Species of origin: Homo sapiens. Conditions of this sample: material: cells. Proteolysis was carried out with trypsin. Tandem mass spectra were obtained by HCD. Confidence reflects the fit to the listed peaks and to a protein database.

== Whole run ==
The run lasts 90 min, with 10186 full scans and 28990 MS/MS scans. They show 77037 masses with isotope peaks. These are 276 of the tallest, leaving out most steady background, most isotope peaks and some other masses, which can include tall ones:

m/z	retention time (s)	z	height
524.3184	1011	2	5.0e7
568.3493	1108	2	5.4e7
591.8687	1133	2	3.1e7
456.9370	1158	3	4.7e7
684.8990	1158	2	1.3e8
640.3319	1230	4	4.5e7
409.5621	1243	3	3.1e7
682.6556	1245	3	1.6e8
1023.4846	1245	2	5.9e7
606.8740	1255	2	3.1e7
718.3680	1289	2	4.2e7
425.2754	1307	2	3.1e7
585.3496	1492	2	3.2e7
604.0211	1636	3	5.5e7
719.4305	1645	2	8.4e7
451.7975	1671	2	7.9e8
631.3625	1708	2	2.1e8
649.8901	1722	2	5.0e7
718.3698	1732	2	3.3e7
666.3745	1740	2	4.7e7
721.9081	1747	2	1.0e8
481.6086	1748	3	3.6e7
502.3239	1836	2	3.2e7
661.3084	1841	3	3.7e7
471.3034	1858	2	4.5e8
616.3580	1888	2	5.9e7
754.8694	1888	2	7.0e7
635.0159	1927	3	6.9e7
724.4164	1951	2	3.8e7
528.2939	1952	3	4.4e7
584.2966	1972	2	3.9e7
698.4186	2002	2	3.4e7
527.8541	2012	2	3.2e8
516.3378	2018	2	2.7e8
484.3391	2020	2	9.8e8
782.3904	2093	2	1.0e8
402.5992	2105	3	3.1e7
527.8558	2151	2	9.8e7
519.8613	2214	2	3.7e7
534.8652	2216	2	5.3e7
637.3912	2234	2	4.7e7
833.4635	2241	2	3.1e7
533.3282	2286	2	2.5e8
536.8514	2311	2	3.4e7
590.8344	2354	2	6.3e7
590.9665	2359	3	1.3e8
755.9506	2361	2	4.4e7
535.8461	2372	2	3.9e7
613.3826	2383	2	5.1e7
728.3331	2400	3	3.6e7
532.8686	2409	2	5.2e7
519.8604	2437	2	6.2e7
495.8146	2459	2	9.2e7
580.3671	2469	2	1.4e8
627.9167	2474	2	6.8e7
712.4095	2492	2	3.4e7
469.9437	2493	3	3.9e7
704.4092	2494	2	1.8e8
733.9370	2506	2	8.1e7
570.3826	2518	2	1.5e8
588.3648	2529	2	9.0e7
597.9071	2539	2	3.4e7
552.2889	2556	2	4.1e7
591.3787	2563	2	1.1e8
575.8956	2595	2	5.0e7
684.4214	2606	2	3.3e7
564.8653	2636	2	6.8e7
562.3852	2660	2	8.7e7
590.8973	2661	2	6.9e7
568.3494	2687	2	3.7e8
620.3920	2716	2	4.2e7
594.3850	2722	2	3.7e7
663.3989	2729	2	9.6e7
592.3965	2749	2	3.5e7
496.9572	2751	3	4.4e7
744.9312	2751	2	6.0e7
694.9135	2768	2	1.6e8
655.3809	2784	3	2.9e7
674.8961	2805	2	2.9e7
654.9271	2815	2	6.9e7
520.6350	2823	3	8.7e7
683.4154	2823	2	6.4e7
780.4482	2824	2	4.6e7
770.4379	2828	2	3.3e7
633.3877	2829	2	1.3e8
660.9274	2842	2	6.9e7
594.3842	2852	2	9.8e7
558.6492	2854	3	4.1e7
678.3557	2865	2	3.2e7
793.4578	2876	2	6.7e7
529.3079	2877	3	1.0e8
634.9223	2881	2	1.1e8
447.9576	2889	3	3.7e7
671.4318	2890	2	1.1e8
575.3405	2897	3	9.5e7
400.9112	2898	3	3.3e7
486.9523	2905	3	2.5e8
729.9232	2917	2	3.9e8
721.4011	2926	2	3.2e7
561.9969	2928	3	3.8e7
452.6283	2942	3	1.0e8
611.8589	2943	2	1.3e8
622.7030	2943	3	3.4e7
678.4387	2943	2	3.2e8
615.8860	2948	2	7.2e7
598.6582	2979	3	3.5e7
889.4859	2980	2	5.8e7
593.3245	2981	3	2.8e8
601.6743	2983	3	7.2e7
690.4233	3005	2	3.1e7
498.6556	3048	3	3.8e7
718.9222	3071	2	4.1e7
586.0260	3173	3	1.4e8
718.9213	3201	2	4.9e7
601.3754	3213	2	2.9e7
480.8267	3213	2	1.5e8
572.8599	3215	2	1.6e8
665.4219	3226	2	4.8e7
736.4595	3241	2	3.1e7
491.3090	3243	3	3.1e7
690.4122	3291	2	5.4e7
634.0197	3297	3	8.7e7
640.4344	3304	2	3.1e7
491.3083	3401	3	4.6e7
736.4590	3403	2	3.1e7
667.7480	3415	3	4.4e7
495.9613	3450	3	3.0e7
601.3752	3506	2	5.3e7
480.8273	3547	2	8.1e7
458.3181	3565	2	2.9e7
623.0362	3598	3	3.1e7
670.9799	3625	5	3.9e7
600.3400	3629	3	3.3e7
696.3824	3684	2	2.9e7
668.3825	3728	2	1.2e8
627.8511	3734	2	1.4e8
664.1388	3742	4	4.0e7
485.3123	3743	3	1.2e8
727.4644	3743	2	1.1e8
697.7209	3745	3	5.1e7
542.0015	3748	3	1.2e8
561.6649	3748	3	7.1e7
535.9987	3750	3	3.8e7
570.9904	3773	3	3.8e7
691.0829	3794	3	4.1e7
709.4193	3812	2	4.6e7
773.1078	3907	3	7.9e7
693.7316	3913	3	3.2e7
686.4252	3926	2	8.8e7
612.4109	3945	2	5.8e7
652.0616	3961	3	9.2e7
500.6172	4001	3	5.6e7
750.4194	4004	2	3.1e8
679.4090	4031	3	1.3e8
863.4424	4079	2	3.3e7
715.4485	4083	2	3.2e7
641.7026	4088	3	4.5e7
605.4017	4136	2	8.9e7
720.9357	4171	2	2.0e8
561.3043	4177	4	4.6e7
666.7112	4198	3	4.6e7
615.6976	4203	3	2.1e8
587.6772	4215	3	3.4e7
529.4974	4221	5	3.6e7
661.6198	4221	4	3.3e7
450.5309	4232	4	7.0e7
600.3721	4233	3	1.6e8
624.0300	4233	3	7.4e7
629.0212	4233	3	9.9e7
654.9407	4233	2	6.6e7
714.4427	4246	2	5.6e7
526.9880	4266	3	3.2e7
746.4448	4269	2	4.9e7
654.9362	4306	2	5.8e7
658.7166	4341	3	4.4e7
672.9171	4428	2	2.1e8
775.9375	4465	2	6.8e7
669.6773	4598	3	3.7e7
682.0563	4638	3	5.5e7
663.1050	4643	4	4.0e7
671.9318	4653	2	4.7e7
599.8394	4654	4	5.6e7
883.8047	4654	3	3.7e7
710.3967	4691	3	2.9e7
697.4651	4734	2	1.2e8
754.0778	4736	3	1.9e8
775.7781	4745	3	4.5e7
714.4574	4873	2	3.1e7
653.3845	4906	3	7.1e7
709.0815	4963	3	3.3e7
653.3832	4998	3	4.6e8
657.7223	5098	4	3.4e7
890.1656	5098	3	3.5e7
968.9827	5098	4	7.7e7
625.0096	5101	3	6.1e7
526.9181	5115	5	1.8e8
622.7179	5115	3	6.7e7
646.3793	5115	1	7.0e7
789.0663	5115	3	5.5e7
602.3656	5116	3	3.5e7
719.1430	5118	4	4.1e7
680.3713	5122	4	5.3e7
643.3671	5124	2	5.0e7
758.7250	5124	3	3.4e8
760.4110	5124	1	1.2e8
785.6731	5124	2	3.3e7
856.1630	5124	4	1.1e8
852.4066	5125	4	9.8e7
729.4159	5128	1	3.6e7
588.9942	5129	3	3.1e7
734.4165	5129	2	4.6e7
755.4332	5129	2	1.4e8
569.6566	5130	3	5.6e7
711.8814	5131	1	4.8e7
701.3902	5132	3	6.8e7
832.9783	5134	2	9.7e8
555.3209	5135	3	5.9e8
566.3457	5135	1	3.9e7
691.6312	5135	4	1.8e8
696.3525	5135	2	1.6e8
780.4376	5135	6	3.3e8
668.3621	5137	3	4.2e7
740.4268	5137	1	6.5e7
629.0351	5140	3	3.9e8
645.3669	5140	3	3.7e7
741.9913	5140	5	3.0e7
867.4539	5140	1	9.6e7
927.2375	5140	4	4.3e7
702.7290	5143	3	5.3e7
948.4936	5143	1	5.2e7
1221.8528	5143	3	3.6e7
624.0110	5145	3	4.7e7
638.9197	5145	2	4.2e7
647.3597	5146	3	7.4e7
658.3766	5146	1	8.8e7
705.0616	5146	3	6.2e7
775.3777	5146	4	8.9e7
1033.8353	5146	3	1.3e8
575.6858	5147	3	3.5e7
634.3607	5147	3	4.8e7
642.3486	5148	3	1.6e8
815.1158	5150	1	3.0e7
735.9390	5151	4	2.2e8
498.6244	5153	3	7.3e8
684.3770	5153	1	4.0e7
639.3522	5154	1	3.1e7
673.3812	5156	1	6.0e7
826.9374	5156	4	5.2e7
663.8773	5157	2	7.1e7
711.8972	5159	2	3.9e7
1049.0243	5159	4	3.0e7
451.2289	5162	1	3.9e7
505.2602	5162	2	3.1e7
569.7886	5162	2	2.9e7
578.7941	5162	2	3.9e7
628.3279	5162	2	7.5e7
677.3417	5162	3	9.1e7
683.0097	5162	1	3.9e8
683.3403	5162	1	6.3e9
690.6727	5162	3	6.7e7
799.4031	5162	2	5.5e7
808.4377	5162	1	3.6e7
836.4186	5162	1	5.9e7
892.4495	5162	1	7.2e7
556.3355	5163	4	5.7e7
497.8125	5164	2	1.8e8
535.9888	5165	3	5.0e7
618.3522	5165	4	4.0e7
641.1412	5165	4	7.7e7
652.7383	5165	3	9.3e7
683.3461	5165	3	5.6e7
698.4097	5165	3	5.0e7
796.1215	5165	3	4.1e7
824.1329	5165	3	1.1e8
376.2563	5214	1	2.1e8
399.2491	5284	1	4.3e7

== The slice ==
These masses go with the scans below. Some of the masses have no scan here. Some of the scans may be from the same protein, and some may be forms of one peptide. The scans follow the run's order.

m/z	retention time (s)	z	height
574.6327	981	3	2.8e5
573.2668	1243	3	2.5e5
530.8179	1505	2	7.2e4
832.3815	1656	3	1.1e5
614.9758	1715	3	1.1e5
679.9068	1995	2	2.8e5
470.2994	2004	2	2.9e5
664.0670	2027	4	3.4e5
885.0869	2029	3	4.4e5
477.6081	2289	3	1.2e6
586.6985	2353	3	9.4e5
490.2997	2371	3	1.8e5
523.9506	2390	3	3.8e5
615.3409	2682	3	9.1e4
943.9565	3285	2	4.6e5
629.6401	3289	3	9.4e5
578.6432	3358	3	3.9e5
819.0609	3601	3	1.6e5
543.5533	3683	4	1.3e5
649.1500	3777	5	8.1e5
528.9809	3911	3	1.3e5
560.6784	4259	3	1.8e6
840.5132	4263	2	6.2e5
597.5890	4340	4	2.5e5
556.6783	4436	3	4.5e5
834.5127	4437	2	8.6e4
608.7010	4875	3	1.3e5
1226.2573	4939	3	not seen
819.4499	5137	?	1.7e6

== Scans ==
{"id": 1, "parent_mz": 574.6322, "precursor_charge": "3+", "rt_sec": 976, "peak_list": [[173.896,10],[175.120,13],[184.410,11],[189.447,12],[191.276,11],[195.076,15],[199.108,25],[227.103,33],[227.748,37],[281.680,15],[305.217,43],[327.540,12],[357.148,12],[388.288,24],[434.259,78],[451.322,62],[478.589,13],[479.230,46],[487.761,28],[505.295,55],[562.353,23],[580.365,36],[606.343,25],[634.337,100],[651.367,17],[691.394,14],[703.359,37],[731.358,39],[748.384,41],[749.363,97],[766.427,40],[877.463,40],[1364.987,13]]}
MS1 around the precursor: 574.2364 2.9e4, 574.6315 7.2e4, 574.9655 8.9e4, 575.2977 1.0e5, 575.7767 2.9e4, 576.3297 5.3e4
Fragment annotation: none made
Possible identities: no reliable match

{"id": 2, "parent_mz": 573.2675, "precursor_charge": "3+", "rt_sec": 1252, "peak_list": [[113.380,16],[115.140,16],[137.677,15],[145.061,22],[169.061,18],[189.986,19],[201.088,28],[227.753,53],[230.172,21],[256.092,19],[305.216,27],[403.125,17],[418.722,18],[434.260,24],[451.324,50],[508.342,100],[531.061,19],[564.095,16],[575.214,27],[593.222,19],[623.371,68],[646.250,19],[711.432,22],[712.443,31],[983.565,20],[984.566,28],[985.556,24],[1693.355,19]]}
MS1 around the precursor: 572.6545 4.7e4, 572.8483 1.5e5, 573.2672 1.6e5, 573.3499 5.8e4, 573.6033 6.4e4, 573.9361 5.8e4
Fragment annotation: 508.342 is y2, 623.371 is y3, 451.324 is y1, 201.088 is int. AE, 575.214 is b6-H2O, 305.216 is cleaved tag, 145.061 is int. GS, 256.092 is b3-H2O, 646.250 is b7-H2O, 593.222 is b6, 169.061 is b2-H2O, 418.722 is y6-H2O++, 403.125 is b4-H2O
Possible identities:
* [Acetyl]-SGSM[Oxidation]ATAEASGSDGK[TMTpro], 90%

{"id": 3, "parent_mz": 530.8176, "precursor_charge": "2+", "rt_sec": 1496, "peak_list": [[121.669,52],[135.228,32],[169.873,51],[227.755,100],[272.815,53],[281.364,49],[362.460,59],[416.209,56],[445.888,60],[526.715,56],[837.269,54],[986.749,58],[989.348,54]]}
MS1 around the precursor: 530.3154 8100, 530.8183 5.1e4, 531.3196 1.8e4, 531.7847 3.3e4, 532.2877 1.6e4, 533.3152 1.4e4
Fragment annotation: none made
Possible identities: no peptide assigned

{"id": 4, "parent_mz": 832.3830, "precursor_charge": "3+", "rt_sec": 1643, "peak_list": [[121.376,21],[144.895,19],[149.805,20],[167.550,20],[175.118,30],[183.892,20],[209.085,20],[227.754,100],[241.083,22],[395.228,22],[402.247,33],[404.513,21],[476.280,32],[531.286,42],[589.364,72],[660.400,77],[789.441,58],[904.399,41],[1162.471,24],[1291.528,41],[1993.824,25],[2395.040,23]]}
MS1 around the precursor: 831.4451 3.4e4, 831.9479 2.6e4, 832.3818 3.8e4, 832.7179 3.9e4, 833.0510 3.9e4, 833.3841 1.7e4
Fragment annotation: 660.400 is b4, 589.364 is b3, 789.441 is b5, 531.286 is y4, 1291.528 is y10, 904.399 is y7, 402.247 is y3, 476.280 is b2, 175.118 is y1, 1162.471 is y9
Possible identities:
* [TMTpro]-NGLAEGTEQEEEEEDEQVR, 99%

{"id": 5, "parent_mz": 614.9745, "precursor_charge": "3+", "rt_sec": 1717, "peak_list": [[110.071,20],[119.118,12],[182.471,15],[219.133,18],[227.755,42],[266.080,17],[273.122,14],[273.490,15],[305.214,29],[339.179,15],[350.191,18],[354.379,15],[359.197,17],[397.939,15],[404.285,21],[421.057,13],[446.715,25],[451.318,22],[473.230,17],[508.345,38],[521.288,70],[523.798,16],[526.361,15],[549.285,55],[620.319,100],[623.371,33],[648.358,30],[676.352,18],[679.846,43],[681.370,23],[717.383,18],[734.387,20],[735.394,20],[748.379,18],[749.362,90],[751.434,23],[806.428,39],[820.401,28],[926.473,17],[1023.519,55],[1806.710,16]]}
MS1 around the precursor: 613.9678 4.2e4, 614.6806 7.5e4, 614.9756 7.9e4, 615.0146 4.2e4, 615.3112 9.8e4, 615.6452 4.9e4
Fragment annotation: 620.319 is b3, 749.362 is b4, 521.288 is a2, 1023.519 is y9, 549.285 is b2, 679.846 is b10++, 305.214 is cleaved tag, 820.401 is b5, 110.071 is imm. H, 219.133 is y2, 748.379 is b11++, 676.352 is int. PGIRDH, 926.473 is y8
Possible identities:
* [TMTpro]-EDAEAPGIRDHESL, 99%

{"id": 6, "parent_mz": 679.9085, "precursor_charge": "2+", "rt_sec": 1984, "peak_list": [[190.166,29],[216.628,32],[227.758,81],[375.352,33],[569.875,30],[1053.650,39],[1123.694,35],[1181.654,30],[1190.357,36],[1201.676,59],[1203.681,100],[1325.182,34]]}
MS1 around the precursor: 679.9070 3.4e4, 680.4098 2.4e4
Fragment annotation: none made
Possible identities: no peptide assigned

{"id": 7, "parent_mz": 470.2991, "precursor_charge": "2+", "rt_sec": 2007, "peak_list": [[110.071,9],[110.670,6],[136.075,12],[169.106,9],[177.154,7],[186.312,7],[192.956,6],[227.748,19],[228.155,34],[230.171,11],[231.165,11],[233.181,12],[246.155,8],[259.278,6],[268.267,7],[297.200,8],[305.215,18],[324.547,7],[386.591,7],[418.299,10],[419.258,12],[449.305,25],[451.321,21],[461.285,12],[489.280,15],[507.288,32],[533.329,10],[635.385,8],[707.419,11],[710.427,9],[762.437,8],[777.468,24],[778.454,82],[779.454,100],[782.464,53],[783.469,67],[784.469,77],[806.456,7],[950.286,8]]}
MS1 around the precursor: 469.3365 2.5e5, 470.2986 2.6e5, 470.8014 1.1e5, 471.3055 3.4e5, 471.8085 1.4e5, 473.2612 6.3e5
Fragment annotation: none made
Possible identities: unknown

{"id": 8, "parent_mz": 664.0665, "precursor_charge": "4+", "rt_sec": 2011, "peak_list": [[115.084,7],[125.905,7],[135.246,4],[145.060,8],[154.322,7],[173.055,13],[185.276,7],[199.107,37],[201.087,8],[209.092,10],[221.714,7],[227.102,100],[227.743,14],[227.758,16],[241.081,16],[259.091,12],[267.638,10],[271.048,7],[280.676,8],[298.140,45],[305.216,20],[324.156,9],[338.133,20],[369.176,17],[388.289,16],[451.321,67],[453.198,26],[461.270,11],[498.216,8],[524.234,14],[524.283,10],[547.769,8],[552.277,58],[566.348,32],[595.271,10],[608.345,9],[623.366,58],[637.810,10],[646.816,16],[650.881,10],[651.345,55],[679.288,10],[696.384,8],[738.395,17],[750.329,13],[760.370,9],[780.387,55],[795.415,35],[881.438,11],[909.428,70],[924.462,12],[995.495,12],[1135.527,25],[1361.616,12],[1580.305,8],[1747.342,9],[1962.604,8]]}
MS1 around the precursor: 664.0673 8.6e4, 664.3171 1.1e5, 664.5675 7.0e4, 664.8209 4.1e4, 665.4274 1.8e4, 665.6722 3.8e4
Fragment annotation: 227.102 is int. EP, 909.428 is b5, 451.321 is y1, 623.366 is y3, 552.277 is b2, 780.387 is b4, 651.345 is b3, 298.140 is int. PEA, 199.107 is int. EP-CO, 795.415 is y5, 566.348 is y2, 453.198 is int. EPEP, 1135.527 is b7, 305.216 is cleaved tag, 738.395 is y4, 369.176 is int. PEAA, 241.081 is int. EE-H2O, 646.816 is y10++, 524.234 is int. PEPEA, 173.055 is int. GD, 1361.616 is b9, 259.091 is int. EE, 924.462 is y6, 995.495 is y7, 881.438 is a5, 524.283 is a2, 209.092 is int. EP-H2O, 595.271 is int. PEPEAA, 637.810 is y10-H2O++, 679.288 is int. PEPEPE, 324.156 is int. PEP, 498.216 is int. PEAAE, 145.060 is int. GD-CO, 201.087 is int. EA
Possible identities:
* [TMTpro]-SC[Carbamidomethyl]VEEPEPEPEAAEGDGDK[TMTpro], 99%

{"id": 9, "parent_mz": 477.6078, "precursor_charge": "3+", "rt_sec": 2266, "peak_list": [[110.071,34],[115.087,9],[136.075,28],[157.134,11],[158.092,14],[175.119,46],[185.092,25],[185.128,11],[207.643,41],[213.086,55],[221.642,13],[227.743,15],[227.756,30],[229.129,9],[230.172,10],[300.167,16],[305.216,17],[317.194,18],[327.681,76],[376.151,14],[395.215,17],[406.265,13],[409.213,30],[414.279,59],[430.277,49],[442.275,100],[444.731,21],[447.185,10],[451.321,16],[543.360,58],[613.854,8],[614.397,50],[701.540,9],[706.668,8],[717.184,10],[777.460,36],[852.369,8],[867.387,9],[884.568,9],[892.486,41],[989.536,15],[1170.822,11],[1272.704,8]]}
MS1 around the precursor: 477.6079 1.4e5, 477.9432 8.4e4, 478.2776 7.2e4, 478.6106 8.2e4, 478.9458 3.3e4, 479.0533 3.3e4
Fragment annotation: 442.275 is b1, 327.681 is b3++, 414.279 is a1, 543.360 is y5, 213.086 is int. PD, 614.397 is y6, 430.277 is y4, 175.119 is y1, 892.486 is y8, 777.460 is y7, 110.071 is imm. H, 409.213 is b4++, 136.075 is imm. Y, 185.092 is int. PD-CO, 444.731 is b5++, 317.194 is y3, 305.216 is cleaved tag, 300.167 is y3-NH3, 989.536 is y9, 158.092 is y1-NH3, 376.151 is int. PDY, 221.642 is b1++, 185.128 is int. AI, 157.134 is int. AI-CO, 447.185 is int. PDYA, 229.129 is y2-NH3
Possible identities:
* [TMTpro]-HPDYAILAAR, 99%

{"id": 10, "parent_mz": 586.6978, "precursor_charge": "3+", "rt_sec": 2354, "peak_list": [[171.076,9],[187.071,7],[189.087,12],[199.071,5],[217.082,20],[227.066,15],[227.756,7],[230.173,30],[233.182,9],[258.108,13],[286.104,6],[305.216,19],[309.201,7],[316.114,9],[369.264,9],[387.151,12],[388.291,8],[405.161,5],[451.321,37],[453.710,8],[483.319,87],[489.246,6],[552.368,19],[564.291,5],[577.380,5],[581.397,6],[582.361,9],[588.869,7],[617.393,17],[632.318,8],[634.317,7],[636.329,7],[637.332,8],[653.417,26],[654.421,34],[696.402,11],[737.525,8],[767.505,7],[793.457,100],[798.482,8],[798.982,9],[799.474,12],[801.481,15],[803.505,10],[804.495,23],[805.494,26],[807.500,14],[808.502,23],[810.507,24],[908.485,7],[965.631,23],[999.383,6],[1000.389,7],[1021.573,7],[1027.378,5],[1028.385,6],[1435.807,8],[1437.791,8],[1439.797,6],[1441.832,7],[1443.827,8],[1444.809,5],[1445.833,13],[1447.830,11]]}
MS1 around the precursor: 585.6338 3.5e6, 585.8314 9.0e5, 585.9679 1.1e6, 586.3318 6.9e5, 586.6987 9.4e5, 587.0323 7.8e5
Fragment annotation: 793.457 is y4, 483.319 is b3++, 451.321 is y1, 965.631 is b3, 305.216 is cleaved tag, 696.402 is y3, 369.264 is b1++, 582.361 is y2, 737.525 is b1, 908.485 is y5, 1021.573 is y6, 588.869 is b5++
Possible identities:
* [TMTpro]-K[TMTpro]IDPNMK[TMTpro], 99%

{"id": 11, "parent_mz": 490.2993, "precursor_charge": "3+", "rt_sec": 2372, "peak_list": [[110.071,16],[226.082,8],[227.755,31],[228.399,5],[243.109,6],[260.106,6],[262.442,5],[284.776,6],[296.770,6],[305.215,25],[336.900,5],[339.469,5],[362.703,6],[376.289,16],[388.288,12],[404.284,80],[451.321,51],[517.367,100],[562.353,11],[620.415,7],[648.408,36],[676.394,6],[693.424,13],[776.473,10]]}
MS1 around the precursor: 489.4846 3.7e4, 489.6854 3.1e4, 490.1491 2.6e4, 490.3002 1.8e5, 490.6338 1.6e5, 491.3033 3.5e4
Fragment annotation: 517.367 is b2, 404.284 is b1, 451.321 is y1, 648.408 is b3, 305.215 is cleaved tag, 376.289 is a1, 693.424 is y3, 562.353 is y2-NH3, 776.473 is b4, 620.415 is a3, 676.394 is y3-NH3, 260.106 is int. MQ, 243.109 is int. QN
Possible identities:
* [TMTpro]-VLMQNQK[TMTpro], 95%

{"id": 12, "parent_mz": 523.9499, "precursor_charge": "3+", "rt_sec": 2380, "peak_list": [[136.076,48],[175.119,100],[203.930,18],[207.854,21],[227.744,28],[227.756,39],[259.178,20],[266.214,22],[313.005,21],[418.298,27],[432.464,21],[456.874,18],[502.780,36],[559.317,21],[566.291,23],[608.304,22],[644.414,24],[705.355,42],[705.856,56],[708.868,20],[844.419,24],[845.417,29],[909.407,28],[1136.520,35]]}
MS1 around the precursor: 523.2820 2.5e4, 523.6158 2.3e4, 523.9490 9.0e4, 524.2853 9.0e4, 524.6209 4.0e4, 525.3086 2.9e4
Fragment annotation: none made
Possible identities: no peptide assigned

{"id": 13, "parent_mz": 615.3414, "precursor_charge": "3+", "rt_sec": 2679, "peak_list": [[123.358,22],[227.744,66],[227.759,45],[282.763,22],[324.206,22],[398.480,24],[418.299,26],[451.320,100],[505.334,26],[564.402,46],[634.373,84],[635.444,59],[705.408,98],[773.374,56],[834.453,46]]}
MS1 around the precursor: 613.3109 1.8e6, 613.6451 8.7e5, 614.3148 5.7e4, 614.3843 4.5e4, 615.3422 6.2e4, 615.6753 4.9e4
Fragment annotation: 451.320 is y1, 705.408 is b4, 634.373 is b3, 635.444 is y3, 834.453 is b5, 564.402 is y2, 505.334 is b2, 418.299 is b1
Possible identities:
* [TMTpro]-LSEAESQC[Carbamidomethyl]ALK[TMTpro], 99%

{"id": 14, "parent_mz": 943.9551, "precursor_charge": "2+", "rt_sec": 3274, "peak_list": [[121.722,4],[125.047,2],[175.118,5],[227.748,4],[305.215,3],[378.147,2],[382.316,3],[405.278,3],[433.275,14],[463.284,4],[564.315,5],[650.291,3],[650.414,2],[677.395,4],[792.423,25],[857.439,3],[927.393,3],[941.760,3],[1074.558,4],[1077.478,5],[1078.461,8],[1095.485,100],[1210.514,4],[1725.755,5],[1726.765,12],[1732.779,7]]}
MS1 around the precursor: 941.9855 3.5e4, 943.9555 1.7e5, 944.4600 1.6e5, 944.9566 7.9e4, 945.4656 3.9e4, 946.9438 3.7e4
Fragment annotation: 1095.485 is y10, 792.423 is b4, 433.275 is b1, 1078.461 is y10-NH3, 175.118 is y1, 564.315 is b2, 1077.478 is y10-H2O, 1210.514 is y11, 1074.558 is b7, 677.395 is b3, 650.291 is y6, 405.278 is a1, 305.215 is cleaved tag, 927.393 is y8
Possible identities:
* [TMTpro]-QMLDPANYGTGMER, 99%

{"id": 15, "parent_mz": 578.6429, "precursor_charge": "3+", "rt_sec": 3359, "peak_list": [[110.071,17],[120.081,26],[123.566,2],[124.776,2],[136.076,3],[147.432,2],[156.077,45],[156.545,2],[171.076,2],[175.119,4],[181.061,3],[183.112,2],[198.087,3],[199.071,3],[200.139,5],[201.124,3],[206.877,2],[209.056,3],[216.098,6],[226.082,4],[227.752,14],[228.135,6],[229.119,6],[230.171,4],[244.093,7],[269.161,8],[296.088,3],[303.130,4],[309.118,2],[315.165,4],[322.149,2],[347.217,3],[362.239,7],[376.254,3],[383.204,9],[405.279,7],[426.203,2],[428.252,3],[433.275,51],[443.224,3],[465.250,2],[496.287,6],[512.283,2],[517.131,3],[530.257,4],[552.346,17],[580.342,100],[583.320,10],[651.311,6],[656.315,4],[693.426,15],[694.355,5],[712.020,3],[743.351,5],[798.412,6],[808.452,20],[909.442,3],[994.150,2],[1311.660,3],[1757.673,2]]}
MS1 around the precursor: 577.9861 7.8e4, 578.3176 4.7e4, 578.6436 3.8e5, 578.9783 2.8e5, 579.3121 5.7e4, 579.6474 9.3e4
Fragment annotation: 580.342 is b3, 433.275 is b2, 156.077 is y1, 120.081 is imm. F, 808.452 is b5, 110.071 is imm. H, 552.346 is a3, 693.426 is b4, 583.320 is y5, 383.204 is y3, 269.161 is y2, 362.239 is b1, 244.093 is int. DQ, 405.279 is a2, 216.098 is int. QS, 798.412 is y7, 229.119 is int. ID, 496.287 is y4, 228.135 is int. LN, 200.139 is int. LN-CO, 694.355 is y6-NH3, 315.165 is int. SLN, 303.130 is int. SQS, 201.124 is int. SL, 909.442 is y8-NH3, 198.087 is int. QS-H2O, 428.252 is int. SLNI, 443.224 is int. QSLN, 183.112 is int. SL-H2O
Possible identities:
* [TMTpro]-GAFIDQSQSLNIH, 99%

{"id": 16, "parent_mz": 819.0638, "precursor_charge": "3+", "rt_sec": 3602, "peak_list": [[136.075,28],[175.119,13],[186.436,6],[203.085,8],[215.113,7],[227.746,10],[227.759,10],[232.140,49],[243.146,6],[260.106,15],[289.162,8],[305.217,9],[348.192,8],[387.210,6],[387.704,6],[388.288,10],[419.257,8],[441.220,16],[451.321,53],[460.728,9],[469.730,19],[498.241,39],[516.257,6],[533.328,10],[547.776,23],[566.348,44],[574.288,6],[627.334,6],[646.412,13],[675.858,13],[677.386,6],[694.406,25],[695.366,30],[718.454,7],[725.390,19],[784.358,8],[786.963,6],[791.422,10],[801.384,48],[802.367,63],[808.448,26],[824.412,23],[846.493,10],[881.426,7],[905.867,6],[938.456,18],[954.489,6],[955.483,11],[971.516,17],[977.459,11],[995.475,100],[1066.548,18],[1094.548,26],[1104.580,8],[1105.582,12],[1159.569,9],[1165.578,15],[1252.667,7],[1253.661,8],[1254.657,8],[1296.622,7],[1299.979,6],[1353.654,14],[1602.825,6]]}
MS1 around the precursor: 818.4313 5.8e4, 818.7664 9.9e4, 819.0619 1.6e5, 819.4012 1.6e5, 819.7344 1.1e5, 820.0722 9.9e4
Fragment annotation: 995.475 is b7, 451.321 is y1, 566.348 is y2, 695.366 is b3, 136.075 is imm. Y, 808.448 is y4, 1094.548 is b8, 694.406 is y3, 824.412 is b4, 1066.548 is a8, 938.456 is b6, 971.516 is y5, 1165.578 is b9, 260.106 is int. AMG, 1353.654 is b11, 977.459 is b7-H2O, 791.422 is y4-NH3, 1159.569 is y7, 305.217 is cleaved tag, 203.085 is int. AM, 419.257 is b1, 1296.622 is b10, 881.426 is b5, 954.489 is y5-NH3, 677.386 is y3-NH3
Possible identities:
* [TMTpro]-NFEEGGGVAMGMYNQDK[TMTpro], 99%

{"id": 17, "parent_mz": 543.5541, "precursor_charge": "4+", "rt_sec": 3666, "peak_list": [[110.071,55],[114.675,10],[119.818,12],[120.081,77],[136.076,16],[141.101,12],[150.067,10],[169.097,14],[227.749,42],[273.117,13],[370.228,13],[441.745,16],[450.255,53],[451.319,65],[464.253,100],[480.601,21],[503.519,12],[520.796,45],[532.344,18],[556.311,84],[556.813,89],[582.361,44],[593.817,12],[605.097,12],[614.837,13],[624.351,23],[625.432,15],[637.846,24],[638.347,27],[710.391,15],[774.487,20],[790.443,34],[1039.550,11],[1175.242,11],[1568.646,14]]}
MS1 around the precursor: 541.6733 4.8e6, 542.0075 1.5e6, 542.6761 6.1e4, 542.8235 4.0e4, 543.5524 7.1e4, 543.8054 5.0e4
Fragment annotation: 464.253 is b6++, 556.813 is b8++ iso1, 556.311 is b8++, 120.081 is imm. F, 451.319 is y1, 110.071 is imm. H, 520.796 is b7++, 582.361 is y2, 790.443 is b5, 638.347 is b9++ iso1, 637.846 is b9++, 532.344 is b2, 136.076 is imm. Y, 169.097 is int. PA, 141.101 is int. PA-CO
Possible identities:
* [TMTpro]-QVSNGHIAYFPAMK[TMTpro], 99%

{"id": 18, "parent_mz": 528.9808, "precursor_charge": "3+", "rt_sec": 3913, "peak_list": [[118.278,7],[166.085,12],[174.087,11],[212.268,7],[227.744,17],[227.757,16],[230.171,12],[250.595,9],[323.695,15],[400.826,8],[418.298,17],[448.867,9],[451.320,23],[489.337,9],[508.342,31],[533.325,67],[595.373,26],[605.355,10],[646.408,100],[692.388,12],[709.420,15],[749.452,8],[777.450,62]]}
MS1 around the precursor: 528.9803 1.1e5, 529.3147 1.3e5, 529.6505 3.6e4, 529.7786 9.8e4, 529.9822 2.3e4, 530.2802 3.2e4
Fragment annotation: 646.408 is b3, 533.325 is b2, 777.450 is b4, 508.342 is y2, 595.373 is y3, 451.320 is y1, 418.298 is b1, 709.420 is y4, 692.388 is y4-NH3, 749.452 is a4
Possible identities:
* [TMTpro]-IDLMVNSGK[TMTpro], 99%

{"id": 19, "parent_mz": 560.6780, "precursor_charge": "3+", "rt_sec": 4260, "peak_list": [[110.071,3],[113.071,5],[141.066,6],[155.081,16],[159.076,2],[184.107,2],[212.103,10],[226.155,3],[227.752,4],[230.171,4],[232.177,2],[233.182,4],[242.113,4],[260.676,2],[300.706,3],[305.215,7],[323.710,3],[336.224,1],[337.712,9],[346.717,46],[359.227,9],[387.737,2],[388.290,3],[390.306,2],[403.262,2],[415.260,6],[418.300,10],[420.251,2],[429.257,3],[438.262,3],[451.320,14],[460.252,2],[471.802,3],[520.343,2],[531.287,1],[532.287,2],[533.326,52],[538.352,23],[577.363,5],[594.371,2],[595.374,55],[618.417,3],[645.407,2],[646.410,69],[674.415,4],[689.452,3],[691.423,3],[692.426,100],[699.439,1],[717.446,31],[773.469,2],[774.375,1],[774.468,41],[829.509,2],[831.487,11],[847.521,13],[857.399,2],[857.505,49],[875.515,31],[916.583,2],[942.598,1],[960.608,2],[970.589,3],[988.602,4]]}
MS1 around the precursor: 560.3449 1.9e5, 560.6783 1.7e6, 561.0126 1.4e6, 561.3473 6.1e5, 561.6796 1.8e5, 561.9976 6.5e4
Fragment annotation: 692.426 is y4, 646.410 is b3, 595.374 is y3, 533.326 is b2, 857.505 is b6-H2O, 346.717 is y4++, 774.468 is b5, 717.446 is b4, 875.515 is b6, 538.352 is y2, 155.081 is int. PG, 451.320 is y1, 847.521 is a6, 418.300 is b1, 337.712 is y4-H2O++, 305.215 is cleaved tag, 141.066 is int. GT-H2O, 577.363 is y3-H2O, 674.415 is y4-H2O, 242.113 is int. PGS, 988.602 is b7, 618.417 is a3, 689.452 is a4, 970.589 is b7-H2O, 520.343 is y2-H2O, 159.076 is int. GT, 390.306 is a1, 260.676 is y2-H2O++, 960.608 is a7, 403.262 is y5++, 699.439 is b4-H2O
Possible identities:
* [TMTpro]-LDLAGTLPGSK[TMTpro], 99%

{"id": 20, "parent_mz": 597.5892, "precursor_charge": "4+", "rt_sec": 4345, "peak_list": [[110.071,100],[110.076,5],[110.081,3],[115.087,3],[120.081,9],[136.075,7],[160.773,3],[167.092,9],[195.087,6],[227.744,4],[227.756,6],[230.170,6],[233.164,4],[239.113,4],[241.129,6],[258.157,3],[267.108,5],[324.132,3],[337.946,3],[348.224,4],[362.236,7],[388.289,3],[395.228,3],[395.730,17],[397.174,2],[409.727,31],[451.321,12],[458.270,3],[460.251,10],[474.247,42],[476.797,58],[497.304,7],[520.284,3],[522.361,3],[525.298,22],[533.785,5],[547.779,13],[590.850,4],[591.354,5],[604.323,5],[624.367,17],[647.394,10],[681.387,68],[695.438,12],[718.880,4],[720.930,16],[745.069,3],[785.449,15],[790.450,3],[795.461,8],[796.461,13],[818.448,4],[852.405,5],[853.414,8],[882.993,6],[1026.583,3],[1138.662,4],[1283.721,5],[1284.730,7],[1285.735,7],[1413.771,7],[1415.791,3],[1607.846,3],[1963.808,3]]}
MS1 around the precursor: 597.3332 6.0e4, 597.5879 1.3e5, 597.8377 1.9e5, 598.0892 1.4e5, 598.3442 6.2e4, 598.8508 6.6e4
Fragment annotation: 110.071 is imm. H, 681.387 is b4, 476.797 is y5++, 474.247 is b6++, 409.727 is b5++, 525.298 is b2, 624.367 is b3, 720.930 is y9++, 785.449 is y10++, 547.779 is b7++, 451.321 is y1, 695.438 is y3, 647.394 is y8++, 167.092 is int. GH-CO, 120.081 is imm. F, 497.304 is a2, 362.236 is b1, 136.075 is imm. Y, 195.087 is int. GH, 604.323 is b8++, 591.354 is y7++ iso1, 267.108 is int. HE, 590.850 is y7++, 239.113 is int. HE-CO, 348.224 is y3++, 818.448 is b5, 790.450 is a5, 324.132 is int. GHE, 258.157 is int. TR
Possible identities:
* [TMTpro]-GYVGHEFILDTRPFK[TMTpro], 99%

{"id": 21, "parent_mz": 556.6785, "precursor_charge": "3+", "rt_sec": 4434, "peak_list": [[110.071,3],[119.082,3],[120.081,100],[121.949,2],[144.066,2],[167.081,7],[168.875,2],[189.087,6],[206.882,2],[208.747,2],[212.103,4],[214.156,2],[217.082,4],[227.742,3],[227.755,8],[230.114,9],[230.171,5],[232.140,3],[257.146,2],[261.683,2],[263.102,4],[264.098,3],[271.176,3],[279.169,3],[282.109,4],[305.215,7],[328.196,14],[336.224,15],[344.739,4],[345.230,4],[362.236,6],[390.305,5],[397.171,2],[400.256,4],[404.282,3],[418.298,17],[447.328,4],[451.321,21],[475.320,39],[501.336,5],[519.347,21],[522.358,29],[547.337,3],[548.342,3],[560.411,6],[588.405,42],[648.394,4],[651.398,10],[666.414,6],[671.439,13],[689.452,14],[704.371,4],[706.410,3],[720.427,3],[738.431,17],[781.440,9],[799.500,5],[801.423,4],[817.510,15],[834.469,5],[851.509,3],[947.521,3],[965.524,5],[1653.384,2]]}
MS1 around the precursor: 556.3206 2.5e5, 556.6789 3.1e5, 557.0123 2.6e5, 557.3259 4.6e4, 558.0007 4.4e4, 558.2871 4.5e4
Fragment annotation: 588.405 is b3, 475.320 is b2, 522.358 is y2, 451.321 is y1, 738.431 is y4, 817.510 is b5, 689.452 is b4, 671.439 is b4-H2O, 651.398 is y3, 230.114 is int. TQ, 305.215 is cleaved tag, 560.411 is a3, 362.236 is b1, 189.087 is int. SE-CO, 799.500 is b5-H2O, 217.082 is int. SE, 447.328 is a2, 212.103 is int. TQ-H2O, 851.509 is y5, 720.427 is y4-H2O, 261.683 is y2++
Possible identities:
* [TMTpro]-GLLTQLSEAK[TMTpro], 99%

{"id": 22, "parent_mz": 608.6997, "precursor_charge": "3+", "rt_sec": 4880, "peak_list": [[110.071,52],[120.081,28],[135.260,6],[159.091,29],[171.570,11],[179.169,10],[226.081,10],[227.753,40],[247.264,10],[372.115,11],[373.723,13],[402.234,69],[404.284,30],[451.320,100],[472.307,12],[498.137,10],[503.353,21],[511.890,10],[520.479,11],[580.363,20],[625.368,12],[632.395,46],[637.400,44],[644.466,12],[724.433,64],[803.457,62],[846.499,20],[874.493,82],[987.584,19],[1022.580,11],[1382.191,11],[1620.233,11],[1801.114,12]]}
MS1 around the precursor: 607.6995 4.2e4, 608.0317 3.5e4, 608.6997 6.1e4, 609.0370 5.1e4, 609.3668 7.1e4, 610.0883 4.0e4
Fragment annotation: 451.320 is y1, 874.493 is b6, 724.433 is y3, 803.457 is b5, 632.395 is b3, 637.400 is y2, 404.284 is b1, 159.091 is imm. W, 503.353 is b2, 846.499 is a6, 987.584 is b7
Possible identities:
* [TMTpro]-VVENGALLSWK[TMTpro], 99%

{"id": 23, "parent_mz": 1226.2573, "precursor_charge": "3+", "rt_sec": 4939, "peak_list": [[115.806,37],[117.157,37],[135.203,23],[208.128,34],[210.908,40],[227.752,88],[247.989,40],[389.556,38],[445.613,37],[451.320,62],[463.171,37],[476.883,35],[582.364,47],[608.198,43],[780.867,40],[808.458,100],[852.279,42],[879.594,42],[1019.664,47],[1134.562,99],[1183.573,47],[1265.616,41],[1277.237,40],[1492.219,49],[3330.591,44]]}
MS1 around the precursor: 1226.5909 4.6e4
Fragment annotation: 808.458 is y4, 1134.562 is b7, 451.320 is y1, 582.364 is y2, 780.867 is b12++
Possible identities:
* [TMTpro]-AHFIMDDPAGNSYLQNVYAPEDDPEMK[TMTpro] selected as M+1, 50%
* [TMTpro]-AHFIMDDPAGNSYLQN[Deamidated]VYAPEDDPEMK[TMTpro], 10%
* none of these, 40%

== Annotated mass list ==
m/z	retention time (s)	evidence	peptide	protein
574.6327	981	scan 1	unlabelled	-
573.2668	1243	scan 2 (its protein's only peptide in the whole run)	[Acetyl]-SGSM[Oxidation]ATAEASGSDGK[TMTpro]	CYB5B (rests on one peptide)
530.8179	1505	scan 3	unlabelled	-
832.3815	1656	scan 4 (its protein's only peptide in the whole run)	[TMTpro]-NGLAEGTEQEEEEEDEQVR	NAA30 (rests on one peptide)
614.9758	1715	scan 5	[TMTpro]-EDAEAPGIRDHESL	HDGF
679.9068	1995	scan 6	unlabelled	-
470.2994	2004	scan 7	unlabelled	-
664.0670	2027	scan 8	[TMTpro]-SC[Carbamidomethyl]VEEPEPEPEAAEGDGDK[TMTpro]	HDGF
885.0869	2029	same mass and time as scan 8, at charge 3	[TMTpro]-SC[Carbamidomethyl]VEEPEPEPEAAEGDGDK[TMTpro]	HDGF
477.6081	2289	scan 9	[TMTpro]-HPDYAILAAR	RRM1
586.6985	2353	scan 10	[TMTpro]-K[TMTpro]IDPNMK[TMTpro]	DYNC1LI1
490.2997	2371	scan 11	[TMTpro]-VLMQNQK[TMTpro]	MKI67
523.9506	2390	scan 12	unlabelled	-
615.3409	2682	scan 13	[TMTpro]-LSEAESQC[Carbamidomethyl]ALK[TMTpro]	EVI5
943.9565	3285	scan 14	[TMTpro]-QMLDPANYGTGMER	MKI67
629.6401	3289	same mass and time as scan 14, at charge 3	[TMTpro]-QMLDPANYGTGMER	MKI67
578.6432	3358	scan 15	[TMTpro]-GAFIDQSQSLNIH	RRM1
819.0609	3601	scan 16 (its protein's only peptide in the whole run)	[TMTpro]-NFEEGGGVAMGMYNQDK[TMTpro]	IDH1 (rests on one peptide)
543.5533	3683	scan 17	[TMTpro]-QVSNGHIAYFPAMK[TMTpro]	NCKAP1
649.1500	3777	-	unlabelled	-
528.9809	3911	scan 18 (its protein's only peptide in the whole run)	[TMTpro]-IDLMVNSGK[TMTpro]	TUBE1 (rests on one peptide)
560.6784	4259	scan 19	[TMTpro]-LDLAGTLPGSK[TMTpro]	MKI67
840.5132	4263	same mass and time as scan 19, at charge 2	[TMTpro]-LDLAGTLPGSK[TMTpro]	MKI67
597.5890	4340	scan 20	[TMTpro]-GYVGHEFILDTRPFK[TMTpro]	GLDC
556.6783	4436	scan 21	[TMTpro]-GLLTQLSEAK[TMTpro]	EVI5
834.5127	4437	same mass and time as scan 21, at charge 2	[TMTpro]-GLLTQLSEAK[TMTpro]	EVI5
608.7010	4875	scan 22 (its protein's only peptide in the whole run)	[TMTpro]-VVENGALLSWK[TMTpro]	DAG1 (rests on one peptide)
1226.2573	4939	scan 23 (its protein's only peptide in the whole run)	[TMTpro]-AHFIMDDPAGNSYLQNVYAPEDDPEMK[TMTpro] selected as M+1 (only a guess)	ZPR1, if the peptide is right (rests on one peptide)
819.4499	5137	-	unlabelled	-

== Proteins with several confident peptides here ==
- Scans 5 and 8: 2 peptides of Hepatoma-derived growth factor (HDGF, P51858). These scans cover residues 107-125 and 227-240 of its 240 residues.
- Scans 9 and 15: 2 peptides of Ribonucleoside-diphosphate reductase large subunit (RRM1, P23921). These scans cover residues 71-80 and 699-711 of its 792 residues.
- Scans 11, 14 and 19: 3 peptides of Proliferation marker protein Ki-67 (MKI67, P46013). These scans cover residues 1198-1208, 2048-2061 and 3181-3187 of its 3256 residues.
- Scans 13 and 21: 2 peptides of Ecotropic viral integration site 5 protein homolog (EVI5, O60447). These scans cover residues 472-482 and 624-633 of its 810 residues.